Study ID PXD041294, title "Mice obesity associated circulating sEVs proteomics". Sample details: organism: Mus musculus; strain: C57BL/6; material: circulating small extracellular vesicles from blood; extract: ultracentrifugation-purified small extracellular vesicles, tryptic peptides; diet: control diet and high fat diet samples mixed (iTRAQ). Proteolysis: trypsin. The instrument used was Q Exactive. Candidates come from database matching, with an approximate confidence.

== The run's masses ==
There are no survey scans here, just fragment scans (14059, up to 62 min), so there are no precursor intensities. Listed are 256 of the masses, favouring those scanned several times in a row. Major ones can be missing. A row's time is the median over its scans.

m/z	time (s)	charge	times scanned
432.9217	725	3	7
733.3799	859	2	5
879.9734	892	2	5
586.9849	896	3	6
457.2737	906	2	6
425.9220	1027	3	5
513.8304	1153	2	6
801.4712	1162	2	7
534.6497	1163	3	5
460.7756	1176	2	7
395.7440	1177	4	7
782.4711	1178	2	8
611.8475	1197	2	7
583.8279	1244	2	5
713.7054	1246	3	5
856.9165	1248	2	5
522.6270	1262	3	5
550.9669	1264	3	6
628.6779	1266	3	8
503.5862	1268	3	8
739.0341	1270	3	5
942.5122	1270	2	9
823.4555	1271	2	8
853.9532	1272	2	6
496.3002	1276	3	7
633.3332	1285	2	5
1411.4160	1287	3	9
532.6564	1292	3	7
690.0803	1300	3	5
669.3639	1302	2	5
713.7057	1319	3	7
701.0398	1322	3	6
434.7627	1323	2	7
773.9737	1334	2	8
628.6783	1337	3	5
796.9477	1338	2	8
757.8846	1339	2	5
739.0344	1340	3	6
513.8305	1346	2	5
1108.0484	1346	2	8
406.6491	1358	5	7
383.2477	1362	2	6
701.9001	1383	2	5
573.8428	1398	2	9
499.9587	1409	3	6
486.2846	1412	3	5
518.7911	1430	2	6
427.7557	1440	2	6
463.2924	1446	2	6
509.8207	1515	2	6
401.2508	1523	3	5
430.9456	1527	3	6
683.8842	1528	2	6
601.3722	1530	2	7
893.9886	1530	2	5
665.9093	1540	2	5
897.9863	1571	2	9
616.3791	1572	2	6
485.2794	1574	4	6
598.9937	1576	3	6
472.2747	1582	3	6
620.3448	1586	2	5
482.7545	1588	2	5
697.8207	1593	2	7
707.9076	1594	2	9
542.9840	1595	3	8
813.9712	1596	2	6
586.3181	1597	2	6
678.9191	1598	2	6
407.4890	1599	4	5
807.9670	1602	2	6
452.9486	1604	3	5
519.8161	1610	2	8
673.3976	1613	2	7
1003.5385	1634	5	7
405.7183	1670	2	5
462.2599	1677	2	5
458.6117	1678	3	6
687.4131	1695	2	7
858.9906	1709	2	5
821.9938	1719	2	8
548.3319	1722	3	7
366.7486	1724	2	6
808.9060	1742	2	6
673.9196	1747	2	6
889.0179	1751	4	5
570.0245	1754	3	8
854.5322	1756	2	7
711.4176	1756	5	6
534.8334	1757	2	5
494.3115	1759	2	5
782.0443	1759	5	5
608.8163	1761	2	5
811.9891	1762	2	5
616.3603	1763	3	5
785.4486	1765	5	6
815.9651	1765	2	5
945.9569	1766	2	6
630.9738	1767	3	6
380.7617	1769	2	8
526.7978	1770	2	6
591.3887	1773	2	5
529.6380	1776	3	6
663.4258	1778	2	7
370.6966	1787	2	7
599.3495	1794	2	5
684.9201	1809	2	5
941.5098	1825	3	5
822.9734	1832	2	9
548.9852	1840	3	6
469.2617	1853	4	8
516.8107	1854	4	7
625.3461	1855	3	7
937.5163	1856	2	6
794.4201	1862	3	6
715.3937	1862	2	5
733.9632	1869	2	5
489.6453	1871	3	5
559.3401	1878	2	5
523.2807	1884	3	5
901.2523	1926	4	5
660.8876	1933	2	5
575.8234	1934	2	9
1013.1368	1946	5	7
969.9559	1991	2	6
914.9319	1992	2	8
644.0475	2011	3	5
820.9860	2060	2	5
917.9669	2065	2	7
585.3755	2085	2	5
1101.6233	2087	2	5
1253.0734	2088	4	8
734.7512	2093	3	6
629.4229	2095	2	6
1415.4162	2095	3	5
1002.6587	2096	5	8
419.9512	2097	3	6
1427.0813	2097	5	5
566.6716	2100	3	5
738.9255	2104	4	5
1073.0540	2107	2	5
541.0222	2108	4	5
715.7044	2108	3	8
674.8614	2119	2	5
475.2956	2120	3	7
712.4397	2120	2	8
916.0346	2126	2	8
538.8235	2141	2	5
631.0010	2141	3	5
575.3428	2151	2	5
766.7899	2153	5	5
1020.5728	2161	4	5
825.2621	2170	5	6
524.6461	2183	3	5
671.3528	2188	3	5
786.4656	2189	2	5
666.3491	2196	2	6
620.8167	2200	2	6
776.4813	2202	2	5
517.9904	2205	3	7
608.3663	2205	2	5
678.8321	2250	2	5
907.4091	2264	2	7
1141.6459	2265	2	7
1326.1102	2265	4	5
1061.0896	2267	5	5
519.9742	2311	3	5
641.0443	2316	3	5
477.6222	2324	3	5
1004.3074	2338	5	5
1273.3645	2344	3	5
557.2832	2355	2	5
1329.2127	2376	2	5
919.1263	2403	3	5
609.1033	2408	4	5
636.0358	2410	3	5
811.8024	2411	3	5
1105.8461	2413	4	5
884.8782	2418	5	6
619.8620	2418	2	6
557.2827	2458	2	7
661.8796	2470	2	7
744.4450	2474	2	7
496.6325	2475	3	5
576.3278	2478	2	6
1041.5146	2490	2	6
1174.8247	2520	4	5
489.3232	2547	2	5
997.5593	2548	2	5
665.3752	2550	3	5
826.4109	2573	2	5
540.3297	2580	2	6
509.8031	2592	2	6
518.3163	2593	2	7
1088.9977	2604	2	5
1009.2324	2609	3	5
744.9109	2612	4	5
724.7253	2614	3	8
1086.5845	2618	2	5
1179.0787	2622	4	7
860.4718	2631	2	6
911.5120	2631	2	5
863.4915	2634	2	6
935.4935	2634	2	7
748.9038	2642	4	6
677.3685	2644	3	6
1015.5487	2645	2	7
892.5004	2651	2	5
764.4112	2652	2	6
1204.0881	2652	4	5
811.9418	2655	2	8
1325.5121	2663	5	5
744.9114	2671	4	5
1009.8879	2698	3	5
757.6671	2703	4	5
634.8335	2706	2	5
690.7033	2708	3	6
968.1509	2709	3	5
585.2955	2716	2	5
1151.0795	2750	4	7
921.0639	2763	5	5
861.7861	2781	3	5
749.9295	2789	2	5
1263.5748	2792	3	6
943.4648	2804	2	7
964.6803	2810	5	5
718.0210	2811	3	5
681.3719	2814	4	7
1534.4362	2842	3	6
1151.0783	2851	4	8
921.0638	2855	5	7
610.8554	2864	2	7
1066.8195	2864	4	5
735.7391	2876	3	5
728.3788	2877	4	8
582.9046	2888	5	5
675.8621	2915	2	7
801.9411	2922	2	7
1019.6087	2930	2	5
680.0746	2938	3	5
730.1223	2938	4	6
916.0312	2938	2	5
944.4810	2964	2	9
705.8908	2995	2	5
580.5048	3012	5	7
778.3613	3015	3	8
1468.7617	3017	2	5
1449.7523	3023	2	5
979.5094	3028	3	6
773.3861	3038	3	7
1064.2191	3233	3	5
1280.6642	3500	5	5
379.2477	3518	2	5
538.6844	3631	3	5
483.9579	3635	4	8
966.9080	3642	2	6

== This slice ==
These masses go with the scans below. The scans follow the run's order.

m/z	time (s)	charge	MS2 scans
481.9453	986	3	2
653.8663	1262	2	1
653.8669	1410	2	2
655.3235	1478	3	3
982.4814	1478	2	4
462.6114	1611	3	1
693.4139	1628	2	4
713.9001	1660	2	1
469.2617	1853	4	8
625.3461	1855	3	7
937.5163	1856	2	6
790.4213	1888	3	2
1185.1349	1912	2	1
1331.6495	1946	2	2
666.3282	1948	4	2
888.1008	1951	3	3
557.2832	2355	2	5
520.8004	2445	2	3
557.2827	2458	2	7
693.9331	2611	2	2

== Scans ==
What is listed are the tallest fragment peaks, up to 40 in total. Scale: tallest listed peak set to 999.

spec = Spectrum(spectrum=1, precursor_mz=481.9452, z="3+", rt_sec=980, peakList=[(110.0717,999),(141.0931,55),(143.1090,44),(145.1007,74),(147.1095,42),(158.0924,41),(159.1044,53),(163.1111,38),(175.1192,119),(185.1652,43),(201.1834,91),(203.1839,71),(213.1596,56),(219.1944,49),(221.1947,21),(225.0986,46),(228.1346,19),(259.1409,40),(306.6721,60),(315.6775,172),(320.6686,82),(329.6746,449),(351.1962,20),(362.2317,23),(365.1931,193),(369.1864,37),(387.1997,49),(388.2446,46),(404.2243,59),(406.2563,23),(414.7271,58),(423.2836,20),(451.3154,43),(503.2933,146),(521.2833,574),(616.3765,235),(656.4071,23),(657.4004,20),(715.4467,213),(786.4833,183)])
Plausible peptides:
- (+304.21)-TDHAVLVQTR: 99%
Peak annotations: {"y1": 175.1192, "y3": 404.2243, "y4": 503.2933, "y5": 616.3765, "y6": 715.4467, "y7": 786.4833, "b1": 406.2563, "b2": 521.2833, "b3 2+": 329.6746, "b4 2+": 365.1931, "b5 2+": 414.7271, "y1-NH3": 158.0924, "y2-NH3": 259.1409, "y3-NH3": 387.1997, "b3-H2O 2+": 320.6686, "int(VL-CO)": 185.1652, "int(VL)": 213.1596, "int(VQ)": 228.1346, "imm(H)": 110.0717}

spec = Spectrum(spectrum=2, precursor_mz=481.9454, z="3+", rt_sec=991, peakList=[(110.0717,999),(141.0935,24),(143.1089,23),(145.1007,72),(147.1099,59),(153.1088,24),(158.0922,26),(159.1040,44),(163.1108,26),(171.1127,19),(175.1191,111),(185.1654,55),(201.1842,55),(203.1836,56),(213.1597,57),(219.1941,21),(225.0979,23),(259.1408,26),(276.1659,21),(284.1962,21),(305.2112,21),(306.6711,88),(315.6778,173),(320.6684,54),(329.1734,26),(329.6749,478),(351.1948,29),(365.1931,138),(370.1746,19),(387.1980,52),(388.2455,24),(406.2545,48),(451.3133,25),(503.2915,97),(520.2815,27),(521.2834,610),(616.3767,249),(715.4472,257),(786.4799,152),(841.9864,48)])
Same precursor as scan 1 and at about the same time. The peaks in common include that scan's b2, b3 2+, b4 2+, y1, y4, y5, y6 and y7.
Plausible peptides:
- (+304.21)-TDHAVLVQTR: 99%
Peak annotations: {"y1": 175.1191, "y2": 276.1659, "y4": 503.2915, "y5": 616.3767, "y6": 715.4472, "y7": 786.4799, "b1": 406.2545, "b2": 521.2834, "b3 2+": 329.6749, "b4 2+": 365.1931, "y1-NH3": 158.0922, "y2-NH3": 259.1408, "y3-NH3": 387.1980, "b3-H2O 2+": 320.6684, "int(AV)": 171.1127, "int(VL-CO)": 185.1654, "int(VL)": 213.1597, "int(AVL)": 284.1962, "imm(H)": 110.0717, "whole tag": 305.2112}

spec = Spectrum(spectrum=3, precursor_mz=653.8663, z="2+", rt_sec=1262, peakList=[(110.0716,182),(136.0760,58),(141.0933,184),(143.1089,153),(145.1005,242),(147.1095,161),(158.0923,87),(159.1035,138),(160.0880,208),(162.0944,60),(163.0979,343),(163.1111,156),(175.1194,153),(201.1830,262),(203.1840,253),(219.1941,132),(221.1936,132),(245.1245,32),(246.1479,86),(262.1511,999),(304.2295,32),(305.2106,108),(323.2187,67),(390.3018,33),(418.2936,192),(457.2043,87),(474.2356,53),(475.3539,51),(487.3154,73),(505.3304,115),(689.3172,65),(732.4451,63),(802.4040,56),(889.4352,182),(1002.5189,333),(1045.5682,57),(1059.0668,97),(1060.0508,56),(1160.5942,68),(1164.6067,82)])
Plausible peptides:
- (+304.21)-LSINTPN(+0.98)SR: 99%
Peak annotations: {"y1": 175.1194, "y2": 262.1511, "y4": 474.2356, "y6": 689.3172, "y7": 802.4040, "y8": 889.4352, "b1": 418.2936, "b2": 505.3304, "b4": 732.4451, "b7": 1045.5682, "y1-NH3": 158.0923, "y2-NH3": 245.1245, "y4-NH3": 457.2043, "b2-H2O": 487.3154, "a1": 390.3018, "whole tag": 305.2106}

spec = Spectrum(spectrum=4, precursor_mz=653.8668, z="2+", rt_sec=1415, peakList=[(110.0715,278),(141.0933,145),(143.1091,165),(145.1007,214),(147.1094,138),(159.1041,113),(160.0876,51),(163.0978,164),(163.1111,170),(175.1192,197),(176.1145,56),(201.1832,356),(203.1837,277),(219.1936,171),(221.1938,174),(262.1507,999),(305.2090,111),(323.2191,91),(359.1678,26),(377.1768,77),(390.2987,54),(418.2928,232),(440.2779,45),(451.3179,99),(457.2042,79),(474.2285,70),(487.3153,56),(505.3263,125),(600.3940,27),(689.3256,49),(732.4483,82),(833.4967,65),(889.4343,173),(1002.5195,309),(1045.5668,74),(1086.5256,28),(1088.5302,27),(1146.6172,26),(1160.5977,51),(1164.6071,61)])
The same precursor as scan 3, but 3 min later. The peaks in common include that scan's b2, b4, b7, y1, y2, y4, y6 and y8.
Plausible peptides:
- (+304.21)-LSINTPN(+0.98)SR: 99%
Peak annotations: {"y1": 175.1192, "y2": 262.1507, "y3": 377.1768, "y4": 474.2285, "y6": 689.3256, "y8": 889.4343, "b1": 418.2928, "b2": 505.3263, "b4": 732.4483, "b5": 833.4967, "b7": 1045.5668, "y3-H2O": 359.1678, "y4-NH3": 457.2042, "b2-H2O": 487.3153, "b3-H2O": 600.3940, "a1": 390.2987, "whole tag": 305.2090}

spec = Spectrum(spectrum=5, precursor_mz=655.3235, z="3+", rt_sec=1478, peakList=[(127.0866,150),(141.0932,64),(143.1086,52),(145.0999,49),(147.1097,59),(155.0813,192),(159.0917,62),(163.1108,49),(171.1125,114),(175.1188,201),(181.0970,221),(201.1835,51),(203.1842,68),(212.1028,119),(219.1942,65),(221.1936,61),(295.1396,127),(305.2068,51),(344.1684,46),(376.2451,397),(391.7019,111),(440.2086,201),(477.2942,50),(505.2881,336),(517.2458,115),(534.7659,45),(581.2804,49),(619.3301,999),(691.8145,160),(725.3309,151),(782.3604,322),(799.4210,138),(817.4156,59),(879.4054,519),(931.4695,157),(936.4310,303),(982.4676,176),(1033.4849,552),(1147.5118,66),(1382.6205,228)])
Plausible peptides:
- (+304.21)-AENPTNPGPGGSGYWR: 99%
Peak annotations: {"y1": 175.1188, "y4": 581.2804, "y6": 725.3309, "y7": 782.3604, "y8": 879.4054, "y8 2+": 440.2086, "y9": 936.4310, "y10": 1033.4849, "y10 2+": 517.2458, "y11": 1147.5118, "b1": 376.2451, "b2": 505.2881, "b3": 619.3301, "b5": 817.4156, "b6": 931.4695, "y2-NH3": 344.1684, "b5-H2O": 799.4210, "a2": 477.2942, "int(PG-CO)": 127.0866, "int(PG)": 155.0813, "int(NP)": 212.1028, "imm(W)": 159.0917}

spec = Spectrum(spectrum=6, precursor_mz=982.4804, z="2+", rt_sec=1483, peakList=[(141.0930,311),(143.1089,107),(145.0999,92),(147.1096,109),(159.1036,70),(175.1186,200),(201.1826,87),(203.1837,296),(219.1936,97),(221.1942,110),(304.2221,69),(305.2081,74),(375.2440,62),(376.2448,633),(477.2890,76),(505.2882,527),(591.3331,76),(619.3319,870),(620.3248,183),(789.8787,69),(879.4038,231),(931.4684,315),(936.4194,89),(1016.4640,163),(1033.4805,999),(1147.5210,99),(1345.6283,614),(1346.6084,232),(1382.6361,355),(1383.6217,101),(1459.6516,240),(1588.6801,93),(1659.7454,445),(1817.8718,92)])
Same neutral mass as scan 5, at another charge and at about the same time. The peaks in common include scan 5's b2, b3, b6, y1, y8, y9, y10 and y11.
Plausible peptides:
- (+304.21)-AENPTNPGPGGSGYWR: 99%
Peak annotations: {"y1": 175.1186, "y8": 879.4038, "y9": 936.4194, "y10": 1033.4805, "y11": 1147.5210, "y13": 1345.6283, "y14": 1459.6516, "y15": 1588.6801, "b1": 376.2448, "b2": 505.2882, "b3": 619.3319, "b6": 931.4684, "y10-NH3": 1016.4640, "a2": 477.2890, "a3": 591.3331, "whole tag": 305.2081}

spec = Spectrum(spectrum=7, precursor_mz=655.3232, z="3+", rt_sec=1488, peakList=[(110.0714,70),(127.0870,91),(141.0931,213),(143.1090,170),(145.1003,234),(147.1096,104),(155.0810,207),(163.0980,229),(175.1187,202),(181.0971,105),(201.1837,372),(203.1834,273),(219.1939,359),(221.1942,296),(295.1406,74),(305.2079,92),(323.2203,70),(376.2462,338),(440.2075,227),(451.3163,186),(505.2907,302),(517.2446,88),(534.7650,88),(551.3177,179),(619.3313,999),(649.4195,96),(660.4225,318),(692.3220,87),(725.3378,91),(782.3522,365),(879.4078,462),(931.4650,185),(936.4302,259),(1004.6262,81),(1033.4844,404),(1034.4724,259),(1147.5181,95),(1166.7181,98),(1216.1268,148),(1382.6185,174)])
Same precursor as scan 5 and at about the same time. Shared peaks include that scan's y6, y7, y8, y8 2+, y9, y10, y10 2+ and y11.
Plausible peptides:
- (+304.21)-AENPTNPGPGGSGYWR: 99%
Peak annotations: {"y1": 175.1187, "y6": 725.3378, "y7": 782.3522, "y8": 879.4078, "y8 2+": 440.2075, "y9": 936.4302, "y10": 1033.4844, "y10 2+": 517.2446, "y11": 1147.5181, "b1": 376.2462, "b2": 505.2907, "b3": 619.3313, "b6": 931.4650, "int(PG-CO)": 127.0870, "int(PG)": 155.0810}

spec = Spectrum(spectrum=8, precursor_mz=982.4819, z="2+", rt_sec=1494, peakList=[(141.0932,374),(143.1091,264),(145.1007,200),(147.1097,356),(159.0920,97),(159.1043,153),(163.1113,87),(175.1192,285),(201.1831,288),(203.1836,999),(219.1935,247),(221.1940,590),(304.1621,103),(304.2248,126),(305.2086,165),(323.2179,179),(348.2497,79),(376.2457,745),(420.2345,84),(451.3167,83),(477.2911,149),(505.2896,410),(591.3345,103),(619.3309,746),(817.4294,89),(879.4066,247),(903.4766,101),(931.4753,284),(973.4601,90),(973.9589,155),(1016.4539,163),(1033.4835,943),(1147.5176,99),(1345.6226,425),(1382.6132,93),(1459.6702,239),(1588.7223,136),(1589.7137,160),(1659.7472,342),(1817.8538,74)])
Same neutral mass as scan 5, at another charge and at about the same time. Recurring here: scan 5's b2, b3, b5, b6, y1, y8, y10 and y11.
Plausible peptides:
- (+304.21)-AENPTNPGPGGSGYWR: 90%
Peak annotations: {"y1": 175.1192, "y8": 879.4066, "y10": 1033.4835, "y11": 1147.5176, "y13": 1345.6226, "y14": 1459.6702, "y15": 1588.7223, "b1": 376.2457, "b2": 505.2896, "b3": 619.3309, "b5": 817.4294, "b6": 931.4753, "y10-NH3": 1016.4539, "a1": 348.2497, "a2": 477.2911, "a3": 591.3345, "a6": 903.4766, "parent-H2O 2+": 973.4601, "parent-NH3 2+": 973.9589, "imm(W)": 159.0920, "whole tag": 305.2086, "y15 iso1": 1589.7137}

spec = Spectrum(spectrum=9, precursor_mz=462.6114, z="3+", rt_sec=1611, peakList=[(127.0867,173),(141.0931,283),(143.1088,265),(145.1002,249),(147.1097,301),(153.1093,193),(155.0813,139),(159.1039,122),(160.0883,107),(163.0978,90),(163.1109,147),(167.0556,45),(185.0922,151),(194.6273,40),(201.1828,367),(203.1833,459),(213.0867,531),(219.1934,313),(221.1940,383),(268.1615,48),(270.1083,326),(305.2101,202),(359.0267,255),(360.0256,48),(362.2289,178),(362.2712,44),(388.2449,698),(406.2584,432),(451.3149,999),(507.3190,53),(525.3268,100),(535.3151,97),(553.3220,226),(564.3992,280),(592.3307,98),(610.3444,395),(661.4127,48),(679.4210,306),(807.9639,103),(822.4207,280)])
Plausible peptides:
- (+304.21)-TFGPDLK(+304.21): 99%
Peak annotations: {"y1": 451.3149, "y2": 564.3992, "y3": 679.4210, "b1": 406.2584, "b2": 553.3220, "b3": 610.3444, "b5": 822.4207, "y3-H2O": 661.4127, "b2-H2O": 535.3151, "b3-H2O": 592.3307, "a2": 525.3268, "int(GPD)": 270.1083, "whole tag": 305.2101}

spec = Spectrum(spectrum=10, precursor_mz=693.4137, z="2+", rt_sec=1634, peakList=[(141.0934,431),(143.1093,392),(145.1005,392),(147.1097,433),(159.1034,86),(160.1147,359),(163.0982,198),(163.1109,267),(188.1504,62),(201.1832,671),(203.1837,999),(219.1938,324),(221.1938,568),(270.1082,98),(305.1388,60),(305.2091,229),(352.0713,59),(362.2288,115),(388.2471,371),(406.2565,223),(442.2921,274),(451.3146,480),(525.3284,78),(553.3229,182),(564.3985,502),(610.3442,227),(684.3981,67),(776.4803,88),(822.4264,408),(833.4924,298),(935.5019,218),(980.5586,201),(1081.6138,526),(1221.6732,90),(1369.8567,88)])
The same neutral mass as scan 9, in a different charge state and at about the same time. The peaks in common include that scan's b1, b2, b3, b5, y1 and y2.
Plausible peptides:
- (+304.21)-TFGPDLK(+304.21): 99%
Peak annotations: {"y1": 451.3146, "y2": 564.3985, "y4": 776.4803, "y5": 833.4924, "y6": 980.5586, "b1": 406.2565, "b2": 553.3229, "b3": 610.3442, "b5": 822.4264, "b6": 935.5019, "a2": 525.3284, "parent-H2O 2+": 684.3981, "int(GPD)": 270.1082, "whole tag": 305.2091}

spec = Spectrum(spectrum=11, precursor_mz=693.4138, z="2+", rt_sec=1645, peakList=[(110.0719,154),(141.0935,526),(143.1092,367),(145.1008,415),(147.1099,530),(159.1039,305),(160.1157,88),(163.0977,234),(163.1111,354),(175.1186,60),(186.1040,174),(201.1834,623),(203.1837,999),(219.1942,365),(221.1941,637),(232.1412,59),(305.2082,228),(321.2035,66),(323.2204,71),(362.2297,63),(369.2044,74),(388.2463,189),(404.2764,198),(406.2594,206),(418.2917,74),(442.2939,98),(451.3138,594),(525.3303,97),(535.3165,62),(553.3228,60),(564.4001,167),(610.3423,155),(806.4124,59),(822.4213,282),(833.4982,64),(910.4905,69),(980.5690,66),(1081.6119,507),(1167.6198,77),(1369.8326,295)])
Same precursor as scan 10 and at about the same time. Recurring here: that scan's b1, b2, b3, b5, y1, y2, y5 and y6.
Plausible peptides:
- (+304.21)-TFGPDLK(+304.21): 98%
Peak annotations: {"y1": 451.3138, "y2": 564.4001, "y5": 833.4982, "y6": 980.5690, "b1": 406.2594, "b2": 553.3228, "b3": 610.3423, "b5": 822.4213, "b2-H2O": 535.3165, "a2": 525.3303, "whole tag": 305.2082}

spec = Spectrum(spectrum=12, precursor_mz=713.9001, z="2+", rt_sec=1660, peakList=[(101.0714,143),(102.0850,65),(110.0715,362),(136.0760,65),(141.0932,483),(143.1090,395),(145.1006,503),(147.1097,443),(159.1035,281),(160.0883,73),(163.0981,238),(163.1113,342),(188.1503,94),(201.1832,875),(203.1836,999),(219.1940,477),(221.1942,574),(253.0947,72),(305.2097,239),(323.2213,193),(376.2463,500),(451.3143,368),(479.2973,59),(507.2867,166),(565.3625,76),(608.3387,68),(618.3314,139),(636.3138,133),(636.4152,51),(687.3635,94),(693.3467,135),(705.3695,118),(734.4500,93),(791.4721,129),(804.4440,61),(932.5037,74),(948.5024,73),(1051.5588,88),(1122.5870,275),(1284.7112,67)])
Plausible peptides:
- (+304.21)-AMEGPWK(+304.21): 98%
Peak annotations: {"y1": 451.3143, "y3": 734.4500, "y4": 791.4721, "y6": 1051.5588, "b1": 376.2463, "b2": 507.2867, "b4": 693.3467, "b3-H2O": 618.3314, "a2": 479.2973, "a3": 608.3387, "whole tag": 305.2097}

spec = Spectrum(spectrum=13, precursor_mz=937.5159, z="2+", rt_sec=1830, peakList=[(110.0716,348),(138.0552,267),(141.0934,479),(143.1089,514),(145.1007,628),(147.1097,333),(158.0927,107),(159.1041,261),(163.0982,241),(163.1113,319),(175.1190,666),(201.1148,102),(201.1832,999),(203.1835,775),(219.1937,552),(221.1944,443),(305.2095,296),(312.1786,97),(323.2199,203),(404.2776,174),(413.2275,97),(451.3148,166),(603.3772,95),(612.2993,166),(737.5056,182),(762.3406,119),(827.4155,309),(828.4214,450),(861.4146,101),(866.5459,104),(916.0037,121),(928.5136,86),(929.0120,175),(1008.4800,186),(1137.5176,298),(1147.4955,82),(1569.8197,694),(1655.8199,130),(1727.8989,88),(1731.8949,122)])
Plausible peptides:
- [+304.2054]-K[+304.2054]EFVC[+45.9877]TVTHR: 90%
Peak annotations: {"y1": 175.1190, "y2": 312.1786, "y3": 413.2275, "y6": 762.3406, "y7": 861.4146, "y8": 1008.4800, "y9": 1137.5176, "b1": 737.5056, "b2": 866.5459, "y1-NH3": 158.0927, "parent-H2O 2+": 928.5136, "parent-NH3 2+": 929.0120, "imm(H)": 110.0716}

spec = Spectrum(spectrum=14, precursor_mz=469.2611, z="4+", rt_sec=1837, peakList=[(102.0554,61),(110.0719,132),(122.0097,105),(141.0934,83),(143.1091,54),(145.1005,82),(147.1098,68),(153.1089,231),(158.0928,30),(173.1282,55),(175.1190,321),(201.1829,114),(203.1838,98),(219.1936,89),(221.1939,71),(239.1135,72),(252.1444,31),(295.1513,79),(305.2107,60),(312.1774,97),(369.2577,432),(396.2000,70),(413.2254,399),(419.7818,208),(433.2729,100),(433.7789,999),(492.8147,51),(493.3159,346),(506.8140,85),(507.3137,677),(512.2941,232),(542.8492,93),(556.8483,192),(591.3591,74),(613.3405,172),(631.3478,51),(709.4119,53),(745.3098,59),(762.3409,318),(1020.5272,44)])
Same neutral mass as scan 13, in a different charge state and at about the same time. Recurring here: scan 13's y1, y2, y3 and y6.
Plausible peptides:
- [+304.2054]-K[+304.2054]EFVC[+45.9877]TVTHR: 90%
Peak annotations: {"y1": 175.1190, "y2": 312.1774, "y3": 413.2254, "y4": 512.2941, "y5": 613.3405, "y6": 762.3409, "b1 2+": 369.2577, "b2 2+": 433.7789, "b3 2+": 507.3137, "b4 2+": 556.8483, "b5 2+": 631.3478, "y1-NH3": 158.0928, "y2-NH3": 295.1513, "y3-NH3": 396.2000, "y6-NH3": 745.3098, "int(TH)": 239.1135, "imm(E)": 102.0554, "imm(H)": 110.0719, "whole tag": 305.2107}

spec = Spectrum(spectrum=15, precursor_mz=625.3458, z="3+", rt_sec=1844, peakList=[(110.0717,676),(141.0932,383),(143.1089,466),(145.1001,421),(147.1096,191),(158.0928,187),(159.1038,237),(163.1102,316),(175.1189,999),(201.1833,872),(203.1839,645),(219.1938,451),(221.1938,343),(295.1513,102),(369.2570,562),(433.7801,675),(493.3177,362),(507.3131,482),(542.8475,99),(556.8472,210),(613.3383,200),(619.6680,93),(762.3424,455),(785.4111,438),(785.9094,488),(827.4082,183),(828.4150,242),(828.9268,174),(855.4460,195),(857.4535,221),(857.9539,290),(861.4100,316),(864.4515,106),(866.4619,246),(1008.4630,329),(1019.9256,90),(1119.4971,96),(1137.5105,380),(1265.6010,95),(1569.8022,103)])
Same neutral mass as scan 14, in a different charge state and at about the same time. The peaks in common include scan 14's b1 2+, b2 2+, b3 2+, b4 2+, y1, y5 and y6.
Plausible peptides:
- [+304.2054]-K[+304.2054]EFVC[+45.9877]TVTHR: 90%
Peak annotations: {"y1": 175.1189, "y5": 613.3383, "y6": 762.3424, "y7": 861.4100, "y8": 1008.4630, "y9": 1137.5105, "b1 2+": 369.2570, "b2 2+": 433.7801, "b3 2+": 507.3131, "b4 2+": 556.8472, "y1-NH3": 158.0928, "y2-NH3": 295.1513, "y9-H2O": 1119.4971, "parent-NH3 3+": 619.6680, "imm(H)": 110.0717}

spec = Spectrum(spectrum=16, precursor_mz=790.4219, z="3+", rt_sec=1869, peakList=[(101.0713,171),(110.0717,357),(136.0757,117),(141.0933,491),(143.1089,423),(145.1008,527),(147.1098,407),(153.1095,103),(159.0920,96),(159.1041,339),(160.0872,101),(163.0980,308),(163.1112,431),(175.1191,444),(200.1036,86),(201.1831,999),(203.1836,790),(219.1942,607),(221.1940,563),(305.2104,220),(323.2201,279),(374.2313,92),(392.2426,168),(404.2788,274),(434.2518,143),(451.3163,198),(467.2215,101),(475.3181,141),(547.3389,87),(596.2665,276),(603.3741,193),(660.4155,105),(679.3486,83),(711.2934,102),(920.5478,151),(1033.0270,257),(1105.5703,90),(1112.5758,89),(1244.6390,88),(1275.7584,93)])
Plausible peptides:
- (+304.21)-SMSSTLTLTK(+304.21)DEYER: 90%
Peak annotations: {"y1": 175.1191, "y3": 467.2215, "y4": 596.2665, "y5": 711.2934, "y7": 1244.6390, "b1": 392.2426, "imm(Y)": 136.0757, "whole tag": 305.2104}

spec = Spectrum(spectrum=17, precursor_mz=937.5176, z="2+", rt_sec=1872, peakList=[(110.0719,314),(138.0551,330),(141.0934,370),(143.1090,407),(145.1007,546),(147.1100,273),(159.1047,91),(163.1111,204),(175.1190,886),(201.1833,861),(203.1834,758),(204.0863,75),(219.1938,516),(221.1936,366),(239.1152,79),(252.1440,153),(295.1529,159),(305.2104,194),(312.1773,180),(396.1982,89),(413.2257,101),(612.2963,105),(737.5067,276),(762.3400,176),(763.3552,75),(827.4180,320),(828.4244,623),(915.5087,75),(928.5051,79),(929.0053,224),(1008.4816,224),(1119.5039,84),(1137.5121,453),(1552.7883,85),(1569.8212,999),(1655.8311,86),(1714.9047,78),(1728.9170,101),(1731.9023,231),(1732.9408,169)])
Same precursor as scan 13. Recurring here: scan 13's b1, y1, y2, y3, y6, y8 and y9.
Plausible peptides:
- [+304.2054]-K[+304.2054]EFVC[+45.9877]TVTHR: 90%
Peak annotations: {"y1": 175.1190, "y2": 312.1773, "y3": 413.2257, "y6": 762.3400, "y8": 1008.4816, "y9": 1137.5121, "b1": 737.5067, "y2-NH3": 295.1529, "y3-NH3": 396.1982, "y9-H2O": 1119.5039, "parent-H2O 2+": 928.5051, "parent-NH3 2+": 929.0053, "imm(H)": 110.0719, "whole tag": 305.2104}

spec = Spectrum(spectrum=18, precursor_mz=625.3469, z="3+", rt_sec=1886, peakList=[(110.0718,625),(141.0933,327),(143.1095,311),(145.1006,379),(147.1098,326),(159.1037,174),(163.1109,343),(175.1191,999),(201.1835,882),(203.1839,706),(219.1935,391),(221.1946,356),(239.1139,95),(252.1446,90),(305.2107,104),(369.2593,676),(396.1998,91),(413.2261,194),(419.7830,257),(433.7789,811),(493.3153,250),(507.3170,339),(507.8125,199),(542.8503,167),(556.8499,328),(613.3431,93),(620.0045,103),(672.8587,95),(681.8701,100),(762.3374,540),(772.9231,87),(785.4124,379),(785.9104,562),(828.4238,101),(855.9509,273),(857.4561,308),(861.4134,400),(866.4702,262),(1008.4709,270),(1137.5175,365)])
The same neutral mass as scan 13, in a different charge state. Shared peaks include that scan's y1, y3, y6, y7, y8 and y9.
Plausible peptides:
- [+304.2054]-K[+304.2054]EFVC[+45.9877]TVTHR: 90%
Peak annotations: {"y1": 175.1191, "y3": 413.2261, "y5": 613.3431, "y6": 762.3374, "y7": 861.4134, "y8": 1008.4709, "y9": 1137.5175, "b1 2+": 369.2593, "b2 2+": 433.7789, "b3 2+": 507.3170, "b4 2+": 556.8499, "b6 2+": 681.8701, "y3-NH3": 396.1998, "b6-H2O 2+": 672.8587, "b8-H2O 2+": 772.9231, "int(TH)": 239.1139, "imm(H)": 110.0718, "whole tag": 305.2107}

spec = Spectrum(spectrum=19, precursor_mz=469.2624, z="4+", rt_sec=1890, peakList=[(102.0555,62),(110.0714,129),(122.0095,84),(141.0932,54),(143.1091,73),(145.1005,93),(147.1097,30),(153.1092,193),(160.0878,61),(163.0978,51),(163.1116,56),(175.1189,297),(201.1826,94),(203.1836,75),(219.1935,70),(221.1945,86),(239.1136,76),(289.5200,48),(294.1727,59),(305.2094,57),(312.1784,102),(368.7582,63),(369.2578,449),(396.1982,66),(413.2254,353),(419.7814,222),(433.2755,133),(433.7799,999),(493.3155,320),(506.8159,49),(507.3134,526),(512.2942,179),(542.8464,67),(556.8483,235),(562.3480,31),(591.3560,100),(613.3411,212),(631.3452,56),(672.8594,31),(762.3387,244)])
The same neutral mass as scan 17, at another charge and at about the same time. Recurring here: that scan's y1, y2, y3 and y6.
Plausible peptides:
- [+304.2054]-K[+304.2054]EFVC[+45.9877]TVTHR: 90%
Peak annotations: {"y1": 175.1189, "y2": 312.1784, "y3": 413.2254, "y4": 512.2942, "y5": 613.3411, "y6": 762.3387, "b1 2+": 369.2578, "b2 2+": 433.7799, "b3 2+": 507.3134, "b4 2+": 556.8483, "b5 2+": 631.3452, "y3-NH3": 396.1982, "b6-H2O 2+": 672.8594, "int(TH)": 239.1136, "imm(E)": 102.0555, "imm(H)": 110.0714}

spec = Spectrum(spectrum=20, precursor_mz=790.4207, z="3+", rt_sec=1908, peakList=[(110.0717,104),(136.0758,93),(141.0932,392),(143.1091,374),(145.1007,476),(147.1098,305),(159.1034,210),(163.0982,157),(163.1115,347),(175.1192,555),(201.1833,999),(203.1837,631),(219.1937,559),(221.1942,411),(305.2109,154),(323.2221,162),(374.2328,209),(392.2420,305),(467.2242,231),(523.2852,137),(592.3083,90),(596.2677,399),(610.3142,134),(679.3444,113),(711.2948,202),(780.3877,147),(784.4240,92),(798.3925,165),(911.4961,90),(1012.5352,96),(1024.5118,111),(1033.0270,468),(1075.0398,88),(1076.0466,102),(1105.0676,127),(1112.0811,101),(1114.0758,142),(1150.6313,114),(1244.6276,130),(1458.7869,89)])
The same precursor as scan 16. The peaks in common include that scan's b1, y1, y3, y4, y5 and y7.
Plausible peptides:
- (+304.21)-SMSSTLTLTK(+304.21)DEYER: 99%
Peak annotations: {"y1": 175.1192, "y3": 467.2242, "y4": 596.2677, "y5": 711.2948, "y7": 1244.6276, "y9": 1458.7869, "b1": 392.2420, "b2": 523.2852, "b3": 610.3142, "b5": 798.3925, "b6": 911.4961, "b7": 1012.5352, "b3-H2O": 592.3083, "b4-H2O": 679.3444, "b5-H2O": 780.3877, "parent-H2O 3+": 784.4240, "imm(Y)": 136.0758, "whole tag": 305.2109}

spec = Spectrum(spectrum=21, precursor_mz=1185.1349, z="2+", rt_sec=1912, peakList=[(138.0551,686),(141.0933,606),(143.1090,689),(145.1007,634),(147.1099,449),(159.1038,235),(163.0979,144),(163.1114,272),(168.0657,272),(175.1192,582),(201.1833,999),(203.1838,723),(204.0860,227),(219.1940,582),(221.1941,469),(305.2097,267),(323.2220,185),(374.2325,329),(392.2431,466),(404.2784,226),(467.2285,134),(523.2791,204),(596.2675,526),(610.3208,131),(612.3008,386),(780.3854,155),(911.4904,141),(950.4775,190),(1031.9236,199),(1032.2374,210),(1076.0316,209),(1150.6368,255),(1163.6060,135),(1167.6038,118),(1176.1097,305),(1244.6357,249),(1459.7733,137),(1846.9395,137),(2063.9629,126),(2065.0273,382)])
The same neutral mass as scan 16, at another charge. Recurring here: that scan's b1, y1, y3, y4 and y7.
Plausible peptides:
- (+304.21)-SMSSTLTLTK(+304.21)DEYER: 90%
Peak annotations: {"y1": 175.1192, "y3": 467.2285, "y4": 596.2675, "y7": 1244.6357, "y13": 1846.9395, "b1": 392.2431, "b2": 523.2791, "b3": 610.3208, "b6": 911.4904, "b5-H2O": 780.3854, "parent-H2O 2+": 1176.1097}

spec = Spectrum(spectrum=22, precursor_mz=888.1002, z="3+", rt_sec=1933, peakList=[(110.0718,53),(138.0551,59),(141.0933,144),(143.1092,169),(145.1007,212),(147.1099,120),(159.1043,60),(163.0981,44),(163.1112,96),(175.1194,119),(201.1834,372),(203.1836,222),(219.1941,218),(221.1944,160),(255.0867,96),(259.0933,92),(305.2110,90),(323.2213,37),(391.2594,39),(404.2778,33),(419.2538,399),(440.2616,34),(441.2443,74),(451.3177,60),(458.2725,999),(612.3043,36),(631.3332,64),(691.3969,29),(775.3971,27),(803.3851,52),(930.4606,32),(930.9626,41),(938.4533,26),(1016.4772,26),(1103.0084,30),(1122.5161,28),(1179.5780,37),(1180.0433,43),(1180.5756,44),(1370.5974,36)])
Plausible peptides:
- [+304.2054]-NPDGDK[+304.2054]GPWC[+45.9877]YTTDPSVR: 90%
Peak annotations: {"y1": 175.1194, "y4": 458.2725, "y7": 775.3971, "y8": 938.4533, "y11": 1370.5974, "y13 2+": 930.4606, "y15 2+": 1016.4772, "y17 2+": 1122.5161, "b1": 419.2538, "b3": 631.3332, "b5": 803.3851, "b14 2+": 1103.0084, "y4-H2O": 440.2616, "y4-NH3": 441.2443, "a1": 391.2594, "whole tag": 305.2110, "y13 2+ iso1": 930.9626}

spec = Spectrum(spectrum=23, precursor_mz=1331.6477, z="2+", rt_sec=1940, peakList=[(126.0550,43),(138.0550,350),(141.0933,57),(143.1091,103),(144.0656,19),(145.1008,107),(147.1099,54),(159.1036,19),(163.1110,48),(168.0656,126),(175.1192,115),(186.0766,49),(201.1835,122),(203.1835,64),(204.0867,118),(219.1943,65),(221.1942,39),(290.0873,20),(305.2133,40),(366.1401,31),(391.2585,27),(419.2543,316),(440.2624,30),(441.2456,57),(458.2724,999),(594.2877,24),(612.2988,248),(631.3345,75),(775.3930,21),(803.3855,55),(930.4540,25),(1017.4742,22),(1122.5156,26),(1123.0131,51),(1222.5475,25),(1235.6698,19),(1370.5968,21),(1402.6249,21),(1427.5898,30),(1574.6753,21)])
Same neutral mass as scan 22, in a different charge state and at about the same time. Shared peaks include scan 22's b3, b5, y1, y4, y7, y11, y13 2+ and y17 2+.
Plausible peptides:
- [+304.2054]-NPDGDK[+304.2054]GPWC[+45.9877]YTTDPSVR: 90%
Peak annotations: {"y1": 175.1192, "y4": 458.2724, "y7": 775.3930, "y11": 1370.5968, "y12": 1427.5898, "y13 2+": 930.4540, "y17 2+": 1122.5156, "b1": 419.2543, "b3": 631.3345, "b5": 803.3855, "b6": 1235.6698, "y4-H2O": 440.2624, "y4-NH3": 441.2456, "a1": 391.2585, "whole tag": 305.2133, "y17 2+ iso1": 1123.0131}

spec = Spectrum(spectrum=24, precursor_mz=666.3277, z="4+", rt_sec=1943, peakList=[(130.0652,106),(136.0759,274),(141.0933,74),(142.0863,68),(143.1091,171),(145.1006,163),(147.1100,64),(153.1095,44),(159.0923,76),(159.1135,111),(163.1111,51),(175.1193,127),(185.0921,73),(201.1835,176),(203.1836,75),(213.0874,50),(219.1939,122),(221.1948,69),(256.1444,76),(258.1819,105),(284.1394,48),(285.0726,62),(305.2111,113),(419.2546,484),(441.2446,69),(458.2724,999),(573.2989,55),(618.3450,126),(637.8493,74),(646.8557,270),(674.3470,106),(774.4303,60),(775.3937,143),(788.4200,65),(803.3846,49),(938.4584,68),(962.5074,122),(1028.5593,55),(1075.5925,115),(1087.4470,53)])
Same neutral mass as scan 23, in a different charge state and at about the same time. Recurring here: that scan's b1, b5, y1, y4 and y7.
Plausible peptides:
- [+304.2054]-NPDGDK[+304.2054]GPWC[+45.9877]YTTDPSVR: 90%
Peak annotations: {"y1": 175.1193, "y4": 458.2724, "y5": 573.2989, "y6": 674.3470, "y7": 775.3937, "y8": 938.4584, "y9": 1087.4470, "b1": 419.2546, "b5": 803.3846, "b6 2+": 618.3450, "b7 2+": 646.8557, "b9 2+": 788.4200, "y4-NH3": 441.2446, "b7-H2O 2+": 637.8493, "int(PS)": 185.0921, "int(PD)": 213.0874, "int(PW-CO)": 256.1444, "int(PW)": 284.1394, "imm(Y)": 136.0759, "imm(W)": 159.0923, "whole tag": 305.2111}

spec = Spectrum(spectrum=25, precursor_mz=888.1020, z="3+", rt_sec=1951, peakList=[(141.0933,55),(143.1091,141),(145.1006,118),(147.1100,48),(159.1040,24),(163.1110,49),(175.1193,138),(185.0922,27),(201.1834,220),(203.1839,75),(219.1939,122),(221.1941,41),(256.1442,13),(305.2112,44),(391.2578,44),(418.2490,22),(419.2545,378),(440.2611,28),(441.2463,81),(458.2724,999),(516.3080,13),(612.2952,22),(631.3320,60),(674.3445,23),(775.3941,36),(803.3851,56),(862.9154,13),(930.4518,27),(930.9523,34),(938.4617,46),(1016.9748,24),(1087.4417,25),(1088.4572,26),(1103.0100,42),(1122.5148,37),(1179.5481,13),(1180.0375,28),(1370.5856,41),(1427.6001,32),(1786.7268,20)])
The same neutral mass as scan 24, at another charge and at about the same time. Recurring here: scan 24's b1, b5, y1, y4, y6, y7, y8 and y9.
Plausible peptides:
- [+304.2054]-NPDGDK[+304.2054]GPWC[+45.9877]YTTDPSVR: 90%
Peak annotations: {"y1": 175.1193, "y4": 458.2724, "y6": 674.3445, "y7": 775.3941, "y8": 938.4617, "y9": 1087.4417, "y11": 1370.5856, "y12": 1427.6001, "y13 2+": 930.4518, "y17 2+": 1122.5148, "b1": 419.2545, "b2": 516.3080, "b3": 631.3320, "b5": 803.3851, "b10 2+": 862.9154, "b14 2+": 1103.0100, "y4-H2O": 440.2611, "y4-NH3": 441.2463, "a1": 391.2578, "int(PS)": 185.0922, "whole tag": 305.2112, "y13 2+ iso1": 930.9523}

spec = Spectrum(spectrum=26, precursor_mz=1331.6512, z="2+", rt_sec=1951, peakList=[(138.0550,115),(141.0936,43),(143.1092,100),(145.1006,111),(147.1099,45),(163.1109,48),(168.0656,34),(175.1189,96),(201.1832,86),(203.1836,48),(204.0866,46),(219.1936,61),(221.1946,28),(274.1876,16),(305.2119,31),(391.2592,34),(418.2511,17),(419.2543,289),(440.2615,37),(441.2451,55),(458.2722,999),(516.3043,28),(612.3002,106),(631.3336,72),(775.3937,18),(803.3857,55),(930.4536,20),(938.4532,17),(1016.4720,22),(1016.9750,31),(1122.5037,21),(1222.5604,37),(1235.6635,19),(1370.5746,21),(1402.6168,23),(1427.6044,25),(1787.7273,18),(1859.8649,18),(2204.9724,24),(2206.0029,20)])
The same neutral mass as scan 25, in a different charge state and at about the same time. The peaks in common include scan 25's y1, y4, y7, y8, y11, y12, y13 2+ and y17 2+.
Plausible peptides:
- [+304.2054]-NPDGDK[+304.2054]GPWC[+45.9877]YTTDPSVR: 90%
Peak annotations: {"y1": 175.1189, "y2": 274.1876, "y4": 458.2722, "y7": 775.3937, "y8": 938.4532, "y11": 1370.5746, "y12": 1427.6044, "y13 2+": 930.4536, "y15 2+": 1016.4720, "y17 2+": 1122.5037, "b1": 419.2543, "b2": 516.3043, "b3": 631.3336, "b5": 803.3857, "b6": 1235.6635, "y4-H2O": 440.2615, "y4-NH3": 441.2451, "a1": 391.2592, "whole tag": 305.2119, "y15 2+ iso1": 1016.9750}

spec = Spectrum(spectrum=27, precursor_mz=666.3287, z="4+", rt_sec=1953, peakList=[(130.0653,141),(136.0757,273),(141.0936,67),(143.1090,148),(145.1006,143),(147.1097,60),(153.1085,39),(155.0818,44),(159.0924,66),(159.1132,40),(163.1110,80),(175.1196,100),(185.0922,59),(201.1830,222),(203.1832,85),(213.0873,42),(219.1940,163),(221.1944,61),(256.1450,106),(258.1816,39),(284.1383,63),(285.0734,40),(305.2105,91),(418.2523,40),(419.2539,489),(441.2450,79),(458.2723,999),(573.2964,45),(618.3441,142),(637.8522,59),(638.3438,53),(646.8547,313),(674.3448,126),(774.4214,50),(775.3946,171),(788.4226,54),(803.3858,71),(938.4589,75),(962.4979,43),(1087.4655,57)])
The same neutral mass as scan 25, in a different charge state and at about the same time. Shared peaks include scan 25's b1, b5, y1, y4, y6, y7, y8 and y9.
Plausible peptides:
- [+304.2054]-NPDGDK[+304.2054]GPWC[+45.9877]YTTDPSVR: 90%
Peak annotations: {"y1": 175.1196, "y4": 458.2723, "y5": 573.2964, "y6": 674.3448, "y7": 775.3946, "y8": 938.4589, "y9": 1087.4655, "b1": 419.2539, "b5": 803.3858, "b6 2+": 618.3441, "b7 2+": 646.8547, "b9 2+": 788.4226, "y4-NH3": 441.2450, "b7-H2O 2+": 637.8522, "b7-NH3 2+": 638.3438, "int(GP)": 155.0818, "int(PS)": 185.0922, "int(PD)": 213.0873, "int(PW-CO)": 256.1450, "int(PW)": 284.1383, "imm(Y)": 136.0757, "imm(W)": 159.0924, "whole tag": 305.2105}

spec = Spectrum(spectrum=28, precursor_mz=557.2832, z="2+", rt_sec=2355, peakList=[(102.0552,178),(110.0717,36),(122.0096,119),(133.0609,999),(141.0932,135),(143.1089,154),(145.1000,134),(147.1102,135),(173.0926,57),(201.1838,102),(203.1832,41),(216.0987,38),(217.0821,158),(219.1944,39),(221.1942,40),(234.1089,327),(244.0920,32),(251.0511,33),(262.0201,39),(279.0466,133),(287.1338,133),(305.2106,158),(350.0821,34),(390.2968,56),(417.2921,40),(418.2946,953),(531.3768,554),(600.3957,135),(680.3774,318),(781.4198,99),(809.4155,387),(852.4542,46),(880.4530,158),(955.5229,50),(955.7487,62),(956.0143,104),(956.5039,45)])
Plausible peptides:
- [+304.2054]-LIC[+45.9877]EATN: 90%
Peak annotations: {"y1": 133.0609, "y2": 234.1089, "b1": 418.2946, "b2": 531.3768, "b3": 680.3774, "b4": 809.4155, "b5": 880.4530, "y2-H2O": 216.0987, "y2-NH3": 217.0821, "y3-H2O": 287.1338, "a1": 390.2968, "a4": 781.4198, "a5": 852.4542, "int(AT)": 173.0926, "int(C[+45.9877]E-CO)": 251.0511, "int(C[+45.9877]E)": 279.0466, "int(C[+45.9877]EA)": 350.0821, "imm(E)": 102.0552, "whole tag": 305.2106}

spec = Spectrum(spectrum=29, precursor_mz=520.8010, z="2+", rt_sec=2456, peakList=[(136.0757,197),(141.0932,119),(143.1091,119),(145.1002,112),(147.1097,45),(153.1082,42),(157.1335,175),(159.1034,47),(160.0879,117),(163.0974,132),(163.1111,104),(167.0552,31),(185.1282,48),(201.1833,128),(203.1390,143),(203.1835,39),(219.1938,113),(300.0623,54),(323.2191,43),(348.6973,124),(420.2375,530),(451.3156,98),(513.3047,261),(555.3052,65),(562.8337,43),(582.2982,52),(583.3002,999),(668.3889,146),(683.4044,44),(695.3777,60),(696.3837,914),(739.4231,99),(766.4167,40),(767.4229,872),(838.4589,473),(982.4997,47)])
Plausible peptides:
- (+304.21)-DYLAAIA: 50%
- (+304.21)-DYLAALA: 50%
Peak annotations (first sequence): {"y2": 203.1390, "b1": 420.2375, "b2": 583.3002, "b3": 696.3837, "b4": 767.4229, "b5": 838.4589, "y2-H2O": 185.1282, "a2": 555.3052, "a3": 668.3889, "a4": 739.4231, "imm(Y)": 136.0757}

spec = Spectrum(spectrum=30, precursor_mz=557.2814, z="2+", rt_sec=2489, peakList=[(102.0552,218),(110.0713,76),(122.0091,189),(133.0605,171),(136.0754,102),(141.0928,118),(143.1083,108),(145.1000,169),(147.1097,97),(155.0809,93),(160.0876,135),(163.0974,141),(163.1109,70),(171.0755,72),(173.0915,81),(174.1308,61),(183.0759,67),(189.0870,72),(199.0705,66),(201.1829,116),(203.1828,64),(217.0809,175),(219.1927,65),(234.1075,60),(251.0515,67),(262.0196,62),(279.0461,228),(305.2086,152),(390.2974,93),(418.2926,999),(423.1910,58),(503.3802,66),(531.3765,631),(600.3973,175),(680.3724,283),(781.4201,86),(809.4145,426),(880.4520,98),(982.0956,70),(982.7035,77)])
The same precursor as scan 28, but 2 min later. Recurring here: scan 28's b1, b2, b3, b4, b5, y1 and y2.
Plausible peptides:
- [+304.2054]-LIC[+45.9877]EATN: 85%
Peak annotations: {"y1": 133.0605, "y2": 234.1075, "b1": 418.2926, "b2": 531.3765, "b3": 680.3724, "b4": 809.4145, "b5": 880.4520, "y2-NH3": 217.0809, "a1": 390.2974, "a2": 503.3802, "a4": 781.4201, "int(AT-H2O)": 155.0809, "int(AT)": 173.0915, "int(C[+45.9877]E-CO)": 251.0515, "int(C[+45.9877]E)": 279.0461, "imm(E)": 102.0552, "whole tag": 305.2086}

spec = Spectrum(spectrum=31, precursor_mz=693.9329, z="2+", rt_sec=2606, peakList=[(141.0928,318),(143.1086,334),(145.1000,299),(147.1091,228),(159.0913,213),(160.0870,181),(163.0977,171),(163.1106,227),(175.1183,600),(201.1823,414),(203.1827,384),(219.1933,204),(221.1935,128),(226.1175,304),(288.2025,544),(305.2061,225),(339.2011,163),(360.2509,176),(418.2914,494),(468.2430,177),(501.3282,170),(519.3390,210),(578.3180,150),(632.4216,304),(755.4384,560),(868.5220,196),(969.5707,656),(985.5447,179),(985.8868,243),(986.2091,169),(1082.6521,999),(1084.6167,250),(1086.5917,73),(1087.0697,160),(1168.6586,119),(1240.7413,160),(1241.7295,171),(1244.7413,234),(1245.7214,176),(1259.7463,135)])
Plausible peptides:
- (+304.21)-LTLPQLEIR: 98%
Peak annotations: {"y1": 175.1183, "y2": 288.2025, "y6": 755.4384, "y7": 868.5220, "y8": 969.5707, "b1": 418.2914, "b2": 519.3390, "b3": 632.4216, "b2-H2O": 501.3282, "int(PQ)": 226.1175, "int(LPQ)": 339.2011, "int(PQLE)": 468.2430}

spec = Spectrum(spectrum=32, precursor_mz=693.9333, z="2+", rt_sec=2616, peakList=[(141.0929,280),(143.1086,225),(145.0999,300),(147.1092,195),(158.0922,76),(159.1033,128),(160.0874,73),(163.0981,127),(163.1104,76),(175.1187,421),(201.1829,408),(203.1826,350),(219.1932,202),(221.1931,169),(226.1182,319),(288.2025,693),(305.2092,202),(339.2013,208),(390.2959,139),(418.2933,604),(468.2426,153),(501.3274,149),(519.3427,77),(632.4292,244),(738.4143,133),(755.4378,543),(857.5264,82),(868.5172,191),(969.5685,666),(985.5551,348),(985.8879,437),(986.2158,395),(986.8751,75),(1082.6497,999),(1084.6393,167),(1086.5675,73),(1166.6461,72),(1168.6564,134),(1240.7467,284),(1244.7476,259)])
Same precursor as scan 31 and at about the same time. Shared peaks include scan 31's b1, b2, b3, y1, y2, y6, y7 and y8.
Plausible peptides:
- (+304.21)-LTLPQLEIR: 99%
Peak annotations: {"y1": 175.1187, "y2": 288.2025, "y6": 755.4378, "y7": 868.5172, "y8": 969.5685, "b1": 418.2933, "b2": 519.3427, "b3": 632.4292, "b5": 857.5264, "y1-NH3": 158.0922, "y6-NH3": 738.4143, "b2-H2O": 501.3274, "b7-NH3": 1082.6497, "a1": 390.2959, "int(PQ)": 226.1182, "int(LPQ)": 339.2013, "int(PQLE)": 468.2426, "whole tag": 305.2092}

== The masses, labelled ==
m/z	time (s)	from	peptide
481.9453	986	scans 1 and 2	(+304.21)-TDHAVLVQTR
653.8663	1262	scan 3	(+304.21)-LSINTPN(+0.98)SR
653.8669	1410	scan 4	(+304.21)-LSINTPN(+0.98)SR
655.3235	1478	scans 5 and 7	(+304.21)-AENPTNPGPGGSGYWR
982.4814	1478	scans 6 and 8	(+304.21)-AENPTNPGPGGSGYWR
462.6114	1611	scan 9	(+304.21)-TFGPDLK(+304.21)
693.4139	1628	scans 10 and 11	(+304.21)-TFGPDLK(+304.21)
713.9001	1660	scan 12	(+304.21)-AMEGPWK(+304.21)
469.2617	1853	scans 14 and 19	[+304.2054]-K[+304.2054]EFVC[+45.9877]TVTHR
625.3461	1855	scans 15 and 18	[+304.2054]-K[+304.2054]EFVC[+45.9877]TVTHR
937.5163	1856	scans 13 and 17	[+304.2054]-K[+304.2054]EFVC[+45.9877]TVTHR
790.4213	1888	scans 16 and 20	(+304.21)-SMSSTLTLTK(+304.21)DEYER
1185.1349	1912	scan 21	(+304.21)-SMSSTLTLTK(+304.21)DEYER
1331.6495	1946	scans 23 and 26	[+304.2054]-NPDGDK[+304.2054]GPWC[+45.9877]YTTDPSVR
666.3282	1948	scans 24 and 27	[+304.2054]-NPDGDK[+304.2054]GPWC[+45.9877]YTTDPSVR
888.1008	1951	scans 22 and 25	[+304.2054]-NPDGDK[+304.2054]GPWC[+45.9877]YTTDPSVR
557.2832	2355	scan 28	[+304.2054]-LIC[+45.9877]EATN
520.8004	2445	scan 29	(+304.21)-DYLAAIA (I or L uncertain)
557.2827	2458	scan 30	[+304.2054]-LIC[+45.9877]EATN
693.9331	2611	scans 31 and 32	(+304.21)-LTLPQLEIR